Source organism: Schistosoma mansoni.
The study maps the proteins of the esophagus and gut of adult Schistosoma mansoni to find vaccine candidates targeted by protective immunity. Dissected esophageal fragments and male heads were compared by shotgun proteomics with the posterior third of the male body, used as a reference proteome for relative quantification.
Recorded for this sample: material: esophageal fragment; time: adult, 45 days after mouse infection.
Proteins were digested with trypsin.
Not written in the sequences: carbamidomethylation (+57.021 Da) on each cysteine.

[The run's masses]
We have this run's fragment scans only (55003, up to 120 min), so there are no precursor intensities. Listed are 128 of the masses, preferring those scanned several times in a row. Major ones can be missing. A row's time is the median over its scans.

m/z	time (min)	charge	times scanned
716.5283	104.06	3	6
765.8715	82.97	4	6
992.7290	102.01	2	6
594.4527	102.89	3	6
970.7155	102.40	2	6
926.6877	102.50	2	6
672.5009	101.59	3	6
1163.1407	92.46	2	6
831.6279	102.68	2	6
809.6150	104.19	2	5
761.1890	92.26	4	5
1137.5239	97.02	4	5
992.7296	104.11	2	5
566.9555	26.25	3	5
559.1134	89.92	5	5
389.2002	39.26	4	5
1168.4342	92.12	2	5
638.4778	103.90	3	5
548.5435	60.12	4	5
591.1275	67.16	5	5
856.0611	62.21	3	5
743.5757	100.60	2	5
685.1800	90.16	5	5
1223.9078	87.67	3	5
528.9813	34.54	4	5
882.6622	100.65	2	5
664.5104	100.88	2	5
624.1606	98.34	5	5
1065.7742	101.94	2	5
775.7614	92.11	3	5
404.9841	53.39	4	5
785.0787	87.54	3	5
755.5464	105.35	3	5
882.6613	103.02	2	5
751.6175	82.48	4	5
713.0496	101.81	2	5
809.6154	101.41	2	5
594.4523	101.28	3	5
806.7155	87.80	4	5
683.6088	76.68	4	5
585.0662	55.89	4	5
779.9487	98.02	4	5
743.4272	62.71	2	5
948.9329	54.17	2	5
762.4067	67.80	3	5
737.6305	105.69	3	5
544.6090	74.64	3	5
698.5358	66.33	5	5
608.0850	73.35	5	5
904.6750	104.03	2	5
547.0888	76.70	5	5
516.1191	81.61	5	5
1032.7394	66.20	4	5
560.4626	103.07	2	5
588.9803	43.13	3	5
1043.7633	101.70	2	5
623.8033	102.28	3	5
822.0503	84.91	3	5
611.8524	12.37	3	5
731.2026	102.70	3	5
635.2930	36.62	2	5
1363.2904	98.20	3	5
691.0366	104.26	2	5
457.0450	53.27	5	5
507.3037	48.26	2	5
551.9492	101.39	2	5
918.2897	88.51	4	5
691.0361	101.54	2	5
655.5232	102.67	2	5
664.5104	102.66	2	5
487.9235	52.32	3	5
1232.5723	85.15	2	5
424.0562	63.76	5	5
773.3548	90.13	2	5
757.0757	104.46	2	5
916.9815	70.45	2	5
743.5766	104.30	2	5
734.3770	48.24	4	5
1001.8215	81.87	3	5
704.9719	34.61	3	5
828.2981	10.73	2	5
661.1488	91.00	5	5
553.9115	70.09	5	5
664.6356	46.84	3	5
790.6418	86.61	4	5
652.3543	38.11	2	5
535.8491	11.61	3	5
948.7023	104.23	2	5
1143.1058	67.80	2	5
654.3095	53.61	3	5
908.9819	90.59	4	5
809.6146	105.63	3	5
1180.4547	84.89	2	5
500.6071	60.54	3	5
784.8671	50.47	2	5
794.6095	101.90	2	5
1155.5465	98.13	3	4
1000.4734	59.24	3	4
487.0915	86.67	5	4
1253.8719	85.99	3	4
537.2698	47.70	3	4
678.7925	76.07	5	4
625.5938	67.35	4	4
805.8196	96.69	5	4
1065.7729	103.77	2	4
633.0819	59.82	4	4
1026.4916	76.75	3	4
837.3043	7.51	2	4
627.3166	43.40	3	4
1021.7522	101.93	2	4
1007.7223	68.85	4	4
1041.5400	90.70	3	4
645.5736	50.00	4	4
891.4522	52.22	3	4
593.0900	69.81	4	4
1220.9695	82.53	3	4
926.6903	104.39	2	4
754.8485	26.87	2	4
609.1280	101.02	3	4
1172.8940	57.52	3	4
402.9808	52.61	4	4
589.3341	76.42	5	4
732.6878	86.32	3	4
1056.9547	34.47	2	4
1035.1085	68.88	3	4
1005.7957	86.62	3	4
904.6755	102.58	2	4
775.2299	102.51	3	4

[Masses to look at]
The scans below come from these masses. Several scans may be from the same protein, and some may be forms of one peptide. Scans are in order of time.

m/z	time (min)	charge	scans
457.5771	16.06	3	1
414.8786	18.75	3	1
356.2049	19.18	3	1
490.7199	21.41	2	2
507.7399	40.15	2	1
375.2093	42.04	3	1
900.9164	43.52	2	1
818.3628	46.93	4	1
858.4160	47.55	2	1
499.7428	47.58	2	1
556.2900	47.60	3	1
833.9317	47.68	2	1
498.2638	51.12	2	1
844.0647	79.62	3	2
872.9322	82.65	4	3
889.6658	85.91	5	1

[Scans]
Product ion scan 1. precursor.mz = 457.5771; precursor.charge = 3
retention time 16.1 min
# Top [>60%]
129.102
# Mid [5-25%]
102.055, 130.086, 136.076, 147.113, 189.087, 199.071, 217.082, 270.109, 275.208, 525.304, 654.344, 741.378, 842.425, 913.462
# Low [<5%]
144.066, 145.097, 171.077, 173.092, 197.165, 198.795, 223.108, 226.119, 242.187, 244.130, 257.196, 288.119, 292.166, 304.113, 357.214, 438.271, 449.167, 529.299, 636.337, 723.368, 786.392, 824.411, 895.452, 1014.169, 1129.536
Fragment ions:
147.113: y1 +K
275.208: y2 +K
438.271: y3 +Y
525.304: y4 +S
654.344: y5 +E
741.378: y6 +S
842.425: y7 +T
913.462: y8 +A
1129.536: y10 +DT
242.187: b2 +LK
357.214: b3 +D
529.299: b5 +TA
129.102: y1-H2O
130.086: y1-NH3
257.196: y2-H2O
636.337: y5-H2O
723.368: y6-H2O
824.411: y7-H2O
895.452: y8-H2O
145.097: int. TA-CO
171.077: int. TS-H2O
173.092: int. TA
189.087: int. TS
199.071: int. DT-H2O
217.082: int. DT
244.130: int. KD
270.109: int. DTA-H2O
288.119: int. DTA
292.166: int. YK
304.113: int. SES
102.055: imm E
136.076: imm Y
Sequence: LKDTATSESYKK
Probability correct: 0.99
Other candidates: none close

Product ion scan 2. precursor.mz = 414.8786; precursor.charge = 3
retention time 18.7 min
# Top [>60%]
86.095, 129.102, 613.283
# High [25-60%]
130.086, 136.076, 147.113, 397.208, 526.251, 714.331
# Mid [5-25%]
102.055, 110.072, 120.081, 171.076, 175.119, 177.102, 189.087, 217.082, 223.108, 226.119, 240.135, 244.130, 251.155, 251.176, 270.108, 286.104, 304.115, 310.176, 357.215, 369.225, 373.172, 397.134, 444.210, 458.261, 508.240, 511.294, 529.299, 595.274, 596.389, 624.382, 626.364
Compared with scan 1, the neutral mass is about 128.10 Da lighter. The peaks in common include scan 1's b3, b5 and y1. Moved by the same mass: that scan's y3 to 310.176 (y2 here), y4 to 397.208 (y3 here), y5 to 526.251 (y4 here), y6 to 613.283 (y5 here), y7 to 714.331 (y6 here).
Fragment ions:
147.113: y1 +K
310.176: y2 +Y
397.208: y3 +S
526.251: y4 +E
613.283: y5 +S
714.331: y6 +T
357.215: b3 +LKD
458.261: b4 +T
529.299: b5 +A
129.102: y1-H2O
130.086: y1-NH3
508.240: y4-H2O
595.274: y5-H2O
171.076: int. TS-H2O
189.087: int. TS
217.082: int. DT
244.130: int. KD
286.104: int. SES-H2O
304.115: int. SES
86.095: imm L/I
102.055: imm E
136.076: imm Y
Sequence: LKDTATSESYK
Probability correct: 0.99
Other candidates: none close

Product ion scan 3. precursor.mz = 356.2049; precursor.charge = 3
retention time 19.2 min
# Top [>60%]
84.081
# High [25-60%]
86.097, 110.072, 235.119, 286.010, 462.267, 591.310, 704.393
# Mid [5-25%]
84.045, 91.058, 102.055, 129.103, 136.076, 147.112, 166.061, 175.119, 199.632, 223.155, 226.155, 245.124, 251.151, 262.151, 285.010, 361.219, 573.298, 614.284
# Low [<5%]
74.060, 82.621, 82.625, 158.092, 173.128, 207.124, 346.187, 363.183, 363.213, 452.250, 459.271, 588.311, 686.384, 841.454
Fragment ions:
175.119: y1 +R
262.151: y2 +S
361.219: y3 +V
462.267: y4 +T
591.310: y5 +E
704.393: y6 +L
841.454: y7 +H
226.155: b2 +KP
363.213: b3 +H
158.092: y1-NH3
245.124: y2-NH3
573.298: y5-H2O
686.384: y6-H2O
346.187: b3-NH3
459.271: b4-NH3
588.311: b5-NH3
207.124: int. PH-CO
223.155: int. HL-CO
235.119: int. PH
251.151: int. HL
74.060: imm T
84.045: imm E-H2O
84.081: imm K-NH3
86.097: imm L/I
102.055: imm E
110.072: imm H
Sequence: KPHLETVSR
Probability correct: 0.99
Other candidates: none close

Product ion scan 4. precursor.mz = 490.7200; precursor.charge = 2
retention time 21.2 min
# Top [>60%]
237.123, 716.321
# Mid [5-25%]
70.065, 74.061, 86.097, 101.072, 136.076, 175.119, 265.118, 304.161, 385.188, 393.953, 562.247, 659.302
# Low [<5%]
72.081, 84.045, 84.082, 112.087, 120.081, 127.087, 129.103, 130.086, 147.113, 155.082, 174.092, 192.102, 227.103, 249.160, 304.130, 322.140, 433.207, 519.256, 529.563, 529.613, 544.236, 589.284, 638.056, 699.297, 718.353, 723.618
Fragment ions:
175.119: y1 +R
304.161: y2 +E
433.207: y3 +E
562.247: y4 +E
659.302: y5 +P
716.321: y6 +G
265.118: b2 +TY
322.140: b3 +G
544.236: y4-H2O
699.297: y6-NH3
304.130: b3-H2O
74.061: a1
237.123: a2
127.087: int. GP-CO
155.082: int. GP
227.103: int. PE
70.065: imm P
84.045: imm E-H2O
112.087: imm R-NH3
136.076: imm Y
Sequence: TYGPEEER
Probability correct: 0.99
Other candidates: none close

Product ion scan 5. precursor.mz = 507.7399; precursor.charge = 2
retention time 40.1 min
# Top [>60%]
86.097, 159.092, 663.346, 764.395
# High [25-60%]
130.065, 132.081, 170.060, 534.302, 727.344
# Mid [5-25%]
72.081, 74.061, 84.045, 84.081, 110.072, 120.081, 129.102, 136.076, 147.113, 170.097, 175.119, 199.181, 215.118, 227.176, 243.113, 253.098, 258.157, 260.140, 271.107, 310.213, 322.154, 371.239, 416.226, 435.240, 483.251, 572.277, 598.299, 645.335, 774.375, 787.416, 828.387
Fragment ions:
175.119: y1 +R
322.154: y2 +M(ox)
435.240: y3 +L
598.299: y4 +Y
727.344: y5 +E
828.387: y6 +T
258.157: y2-CH4SO
371.239: y3-CH4SO
534.302: y4-CH4SO
663.346: y5-CH4SO
764.395: y6-CH4SO
260.140: a2
74.061: imm T
84.045: imm E-H2O
86.097: imm L/I
136.076: imm Y
159.092: imm W
Sequence: WTEYLM(ox)R
Probability correct: 0.99
Other candidates: none close

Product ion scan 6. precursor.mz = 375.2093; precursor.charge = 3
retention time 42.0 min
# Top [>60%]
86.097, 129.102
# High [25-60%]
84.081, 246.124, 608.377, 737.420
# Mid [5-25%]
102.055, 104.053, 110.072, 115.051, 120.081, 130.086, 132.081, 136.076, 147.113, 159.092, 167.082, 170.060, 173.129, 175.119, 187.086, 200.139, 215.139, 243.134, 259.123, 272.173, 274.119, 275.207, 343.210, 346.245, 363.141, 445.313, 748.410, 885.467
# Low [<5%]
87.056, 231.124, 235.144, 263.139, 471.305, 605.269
Fragment ions:
147.113: y1 +K
275.207: y2 +K
346.245: y3 +A
445.313: y4 +V
608.377: y5 +Y
737.420: y6 +E
274.119: b2 +SW
129.102: y1-H2O
130.086: y1-NH3
246.124: a2
200.139: int. AK
215.139: int. IE-CO
235.144: int. YV-CO
243.134: int. IE
263.139: int. YV
84.081: imm K-NH3
86.097: imm L/I
102.055: imm E
136.076: imm Y
159.092: imm W
Sequence: SWIEYVAKK
Probability correct: 0.98
Other candidates: none close

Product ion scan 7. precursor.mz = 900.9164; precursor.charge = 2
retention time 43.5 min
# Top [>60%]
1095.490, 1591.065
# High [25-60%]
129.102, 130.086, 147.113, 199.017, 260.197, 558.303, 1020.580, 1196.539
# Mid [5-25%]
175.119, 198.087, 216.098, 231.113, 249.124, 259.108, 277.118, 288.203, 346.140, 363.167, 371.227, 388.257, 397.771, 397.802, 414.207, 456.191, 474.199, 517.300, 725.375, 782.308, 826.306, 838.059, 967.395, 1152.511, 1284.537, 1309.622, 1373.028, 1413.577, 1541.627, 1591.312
Fragment ions:
147.113: y1 +K
260.197: y2 +L
388.257: y3 +Q
517.300: y4 +E
1095.490: y9
1196.539: y10 +T
1309.622: y11 +L
277.118: b2 +EF
1284.537: b11
1413.577: b12 +E
1541.627: b13 +Q
129.102: y1-H2O
130.086: y1-NH3
371.227: y3-NH3
259.108: b2-H2O
346.140: b3-H2O
474.199: b4-H2O
249.124: a2
198.087: int. SQ-H2O
216.098: int. SQ
363.167: int. FSQ
Sequence: EFSQLTPNESEEQLK and a sodium ion in place of a proton (+21.982 Da), position not fixed by the fragments
Probability correct: 0.90
Other candidates: none close

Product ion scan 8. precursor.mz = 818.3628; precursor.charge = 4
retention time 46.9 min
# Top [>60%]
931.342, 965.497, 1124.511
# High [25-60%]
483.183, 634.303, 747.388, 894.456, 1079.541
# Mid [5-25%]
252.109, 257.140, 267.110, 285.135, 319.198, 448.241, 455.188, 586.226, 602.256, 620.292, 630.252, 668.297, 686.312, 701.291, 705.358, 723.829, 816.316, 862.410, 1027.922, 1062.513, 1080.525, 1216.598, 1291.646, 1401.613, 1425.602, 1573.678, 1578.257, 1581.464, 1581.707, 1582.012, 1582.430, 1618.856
Fragment ions:
319.198: y3 +TAK
448.241: y4 +E
634.303: y6 +GE
747.388: y7 +L
894.456: y8 +F
965.497: y9 +A
1079.541: y10 +N
1216.598: y11 +H
483.183: b4
630.252: b5 +F
701.291: b6 +A
816.316: b7 +D
931.342: b8 +D
1027.922: b17(2+)
1062.513: y10-NH3
455.188: a4
602.256: a5
252.109: int. HN
257.140: int. HF-CO
267.110: int. EH
285.135: int. HF
620.292: int. PNRHD
Sequence: DTEHFADDPNRHDIEFDHNAFLGEETAK
Probability correct: 0.90
Other candidates: none close

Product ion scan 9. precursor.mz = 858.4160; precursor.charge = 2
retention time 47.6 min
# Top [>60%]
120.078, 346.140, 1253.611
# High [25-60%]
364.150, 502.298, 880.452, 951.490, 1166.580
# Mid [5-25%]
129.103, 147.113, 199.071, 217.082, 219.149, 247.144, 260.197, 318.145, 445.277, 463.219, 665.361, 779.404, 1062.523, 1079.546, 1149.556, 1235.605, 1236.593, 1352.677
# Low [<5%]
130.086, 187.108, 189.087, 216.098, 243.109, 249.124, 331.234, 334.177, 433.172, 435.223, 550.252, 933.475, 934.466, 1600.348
Fragment ions:
147.113: y1 +K
260.197: y2 +L
331.234: y3 +A
445.277: y4 +N
502.298: y5 +G
665.361: y6 +Y
779.404: y7 +N
880.452: y8 +T
951.490: y9 +A
1079.546: y10 +Q
1166.580: y11 +S
1253.611: y12 +S
1352.677: y13 +V
217.082: b2 +DT
364.150: b3 +F
463.219: b4 +V
550.252: b5 +S
129.103: y1-H2O
130.086: y1-NH3
933.475: y9-H2O
934.466: y9-NH3
1062.523: y10-NH3
1149.556: y11-NH3
1235.605: y12-H2O
1236.593: y12-NH3
199.071: b2-H2O
346.140: b3-H2O
189.087: a2
435.223: a4
187.108: int. VS
216.098: int. SQ
219.149: int. FV-CO
243.109: int. GNA
247.144: int. FV
249.124: int. TF
334.177: int. FVS
Sequence: DTFVSSQATNYGNALK
Probability correct: 0.99
Other candidates: none close

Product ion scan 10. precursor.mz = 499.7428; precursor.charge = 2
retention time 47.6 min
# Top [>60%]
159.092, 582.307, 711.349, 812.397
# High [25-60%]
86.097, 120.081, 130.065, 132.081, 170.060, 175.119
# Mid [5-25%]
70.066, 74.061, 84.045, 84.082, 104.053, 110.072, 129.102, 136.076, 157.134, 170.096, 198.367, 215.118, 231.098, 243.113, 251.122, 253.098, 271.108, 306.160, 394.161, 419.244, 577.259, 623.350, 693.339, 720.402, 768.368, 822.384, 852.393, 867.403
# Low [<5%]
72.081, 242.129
Against scan 5, the neutral mass is about 15.99 Da lighter. Shared peaks include that scan's y1. Shifted by that mass: that scan's y2 to 306.160, y3 to 419.244, y4 to 582.307, y5 to 711.349, y6 to 812.397.
Fragment ions:
175.119: y1 +R
306.160: y2 +M
419.244: y3 +L
582.307: y4 +Y
711.349: y5 +E
812.397: y6 +T
693.339: y5-H2O
231.098: int. TE
394.161: int. TEY
74.061: imm T
84.045: imm E-H2O
86.097: imm L/I
104.053: imm M
136.076: imm Y
159.092: imm W
Sequence: WTEYLMR
Probability correct: 0.99
Other candidates: none close

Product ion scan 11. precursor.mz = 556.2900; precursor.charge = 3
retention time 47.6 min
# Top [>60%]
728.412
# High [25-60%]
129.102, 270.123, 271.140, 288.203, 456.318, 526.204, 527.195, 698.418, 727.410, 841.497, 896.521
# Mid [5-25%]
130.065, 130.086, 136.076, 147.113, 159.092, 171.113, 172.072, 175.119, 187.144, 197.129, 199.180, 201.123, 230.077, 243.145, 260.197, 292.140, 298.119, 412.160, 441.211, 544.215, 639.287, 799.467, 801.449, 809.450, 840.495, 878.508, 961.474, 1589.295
Fragment ions:
147.113: y1 +K
260.197: y2 +I
456.318: y4 +PV
698.418: y6 +NQ
799.467: y7 +T
896.521: y8 +P
544.215: b4
129.102: y1-H2O
130.086: y1-NH3
878.508: y8-H2O
298.119: b2-NH3
412.160: b3-NH3
526.204: b4-H2O
639.287: b5-H2O
441.211: int. PTNQ
159.092: imm W
Sequence: QWNDINPTNQPVIK
Probability correct: 0.99
Other candidates: none close

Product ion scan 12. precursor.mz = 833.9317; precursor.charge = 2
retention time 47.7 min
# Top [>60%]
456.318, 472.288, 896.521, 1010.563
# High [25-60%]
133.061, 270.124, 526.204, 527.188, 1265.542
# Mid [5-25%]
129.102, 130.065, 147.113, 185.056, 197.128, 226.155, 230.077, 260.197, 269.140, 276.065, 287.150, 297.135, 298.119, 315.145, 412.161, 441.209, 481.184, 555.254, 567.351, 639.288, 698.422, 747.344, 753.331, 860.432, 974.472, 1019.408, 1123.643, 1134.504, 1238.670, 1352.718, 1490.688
Same neutral mass as scan 11, in a different charge state and at about the same time. Shared peaks include that scan's y1, y2, y4, y6 and y8.
Fragment ions:
147.113: y1 +K
260.197: y2 +I
456.318: y4 +PV
698.422: y6 +NQ
896.521: y8 +PT
1010.563: y9 +N
1123.643: y10 +I
1238.670: y11 +D
1352.718: y12 +N
315.145: b2 +QW
129.102: y1-H2O
567.351: y5-NH3
297.135: b2-H2O
298.119: b2-NH3
412.161: b3-NH3
526.204: b4-H2O
527.188: b4-NH3
639.288: b5-H2O
753.331: b6-H2O
287.150: a2
197.128: int. PV
230.077: int. ND
441.209: int. PTNQ
Sequence: QWNDINPTNQPVIK
Probability correct: 0.99
Other candidates: none close
Looks chimeric with: DCDDGSDEDPKMCNICDPLSR/3 at m/z 833.66, with b2 276.065, y4 472.288, y6 747.344, y7 860.432, y8 974.472, y9 1134.504, y10 1265.542, y12 1490.688

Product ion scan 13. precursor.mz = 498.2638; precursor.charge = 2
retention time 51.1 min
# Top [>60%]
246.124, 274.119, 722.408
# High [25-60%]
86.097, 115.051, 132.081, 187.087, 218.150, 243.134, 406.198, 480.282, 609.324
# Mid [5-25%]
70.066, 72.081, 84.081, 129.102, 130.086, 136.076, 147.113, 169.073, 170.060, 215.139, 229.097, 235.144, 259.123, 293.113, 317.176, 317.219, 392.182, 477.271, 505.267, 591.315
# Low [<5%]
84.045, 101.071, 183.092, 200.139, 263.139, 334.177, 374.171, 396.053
Against scan 6, this peptide measures about 128.09 Da lighter. Recurring here: that scan's b2 and y1. Moved by the same mass: scan 6's y3 to 218.150 (y2 here), y4 to 317.219 (y3 here), y5 to 480.282 (y4 here), y6 to 609.324 (y5 here).
Fragment ions:
147.113: y1 +K
218.150: y2 +A
317.219: y3 +V
480.282: y4 +Y
609.324: y5 +E
722.408: y6 +I
274.119: b2 +SW
129.102: y1-H2O
130.086: y1-NH3
200.139: y2-H2O
591.315: y5-H2O
246.124: a2
215.139: int. IE-CO
235.144: int. YV-CO
243.134: int. IE
263.139: int. YV
293.113: int. EY
334.177: int. YVA
374.171: int. EYV-H2O
392.182: int. EYV
406.198: int. IEY
505.267: int. IEYV
72.081: imm V
84.045: imm E-H2O
84.081: imm K-NH3
86.097: imm L/I
136.076: imm Y
Sequence: SWIEYVAK
Probability correct: 0.99
Other candidates: none close

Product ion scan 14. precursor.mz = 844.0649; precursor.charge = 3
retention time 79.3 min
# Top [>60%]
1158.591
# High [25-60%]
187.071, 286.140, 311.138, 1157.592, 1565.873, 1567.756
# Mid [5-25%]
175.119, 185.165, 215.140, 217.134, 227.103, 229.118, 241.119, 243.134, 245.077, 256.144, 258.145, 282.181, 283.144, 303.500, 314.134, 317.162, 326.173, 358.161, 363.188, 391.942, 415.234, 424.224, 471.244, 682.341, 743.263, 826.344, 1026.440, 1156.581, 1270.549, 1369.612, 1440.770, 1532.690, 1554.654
Fragment ions:
363.188: y3 +SEK
682.341: y6 +GYV
1270.549: y11
1369.612: y12 +V
187.071: b2 +DA
286.140: b3 +V
258.145: a3
358.161: int. IDE
471.244: int. IDEL
Sequence: DAVIDELLEYVDKDN(deam)DGYVSEK
Probability correct: 0.60
Other candidates: none close

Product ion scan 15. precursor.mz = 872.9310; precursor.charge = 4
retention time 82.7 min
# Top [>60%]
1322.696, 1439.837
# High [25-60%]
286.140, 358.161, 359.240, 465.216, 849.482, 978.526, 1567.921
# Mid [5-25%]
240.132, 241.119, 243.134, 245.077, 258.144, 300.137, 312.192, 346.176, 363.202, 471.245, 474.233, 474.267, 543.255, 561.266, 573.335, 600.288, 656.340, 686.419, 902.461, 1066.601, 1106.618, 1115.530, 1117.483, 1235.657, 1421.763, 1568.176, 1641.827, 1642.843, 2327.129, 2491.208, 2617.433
Fragment ions:
359.240: y3 +LAR
474.267: y4 +D
573.335: y5 +V
686.419: y6 +L
849.482: y7 +Y
978.526: y8 +E
1106.618: y9 +K
1235.657: y10 +E
1322.696: y11 +S
1421.763: y12 +V
2491.208: y21
286.140: b3 +DAV
258.144: a3
243.134: int. EL
245.077: int. DE
358.161: int. IDE
471.245: int. IDEL
Sequence: DAVIDELLEYVDKDNDGYVSEKEYLVDLAR
Probability correct: 0.90
Other candidates: none close

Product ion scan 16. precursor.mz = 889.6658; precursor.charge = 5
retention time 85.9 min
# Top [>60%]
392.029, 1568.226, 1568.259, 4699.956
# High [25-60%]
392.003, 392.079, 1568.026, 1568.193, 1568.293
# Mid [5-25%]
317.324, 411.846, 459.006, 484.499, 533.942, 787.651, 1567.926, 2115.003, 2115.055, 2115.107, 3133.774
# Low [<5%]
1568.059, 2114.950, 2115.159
Fragment ions: no ion series assigned
Sequence: no confident match

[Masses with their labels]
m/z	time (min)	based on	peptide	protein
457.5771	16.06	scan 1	LKDTATSESYKK	Reticulocalbin-3 (A0A3Q0KPD3)
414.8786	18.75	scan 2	LKDTATSESYK	Reticulocalbin-3 (A0A3Q0KPD3)
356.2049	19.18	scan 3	KPHLETVSR	Reticulocalbin-3 (A0A3Q0KPD3)
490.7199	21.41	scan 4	TYGPEEER	Reticulocalbin-3 (A0A3Q0KPD3)
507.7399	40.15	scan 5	WTEYLM(ox)R	Reticulocalbin-3 (A0A3Q0KPD3)
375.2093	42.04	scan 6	SWIEYVAKK	Reticulocalbin-3 (A0A3Q0KPD3)
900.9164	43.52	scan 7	EFSQLTPNESEEQLK with a sodium ion in place of a proton (+21.982 Da) (unlocalised)	Reticulocalbin-3 (A0A3Q0KPD3)
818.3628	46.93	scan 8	DTEHFADDPNRHDIEFDHNAFLGEETAK	Reticulocalbin-3 (A0A3Q0KPD3)
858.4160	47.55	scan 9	DTFVSSQATNYGNALK	Reticulocalbin-3 (A0A3Q0KPD3)
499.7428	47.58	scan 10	WTEYLMR	Reticulocalbin-3 (A0A3Q0KPD3)
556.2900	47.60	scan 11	QWNDINPTNQPVIK	Reticulocalbin-3 (A0A3Q0KPD3)
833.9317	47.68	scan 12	QWNDINPTNQPVIK	Reticulocalbin-3 (A0A3Q0KPD3)
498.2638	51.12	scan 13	SWIEYVAK	Reticulocalbin-3 (A0A3Q0KPD3)
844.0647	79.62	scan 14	DAVIDELLEYVDKDN(deam)DGYVSEK (uncertain)	Reticulocalbin-3 (A0A3Q0KPD3), if the peptide is right
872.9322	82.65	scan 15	DAVIDELLEYVDKDNDGYVSEKEYLVDLAR	Reticulocalbin-3 (A0A3Q0KPD3)
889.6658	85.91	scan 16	unknown	-

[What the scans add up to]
- Scans 1, 2, 3, 4, 5, 6, 7, 8, 9, 10, 11, 12, 13 and 15: 12 peptides of Reticulocalbin-3 (A0A3Q0KPD3). These scans cover residues 22-30, 32-74, 95-103, 112-152, 191-220 and 302-317 of its 322 residues. Scan 14 may belong here too.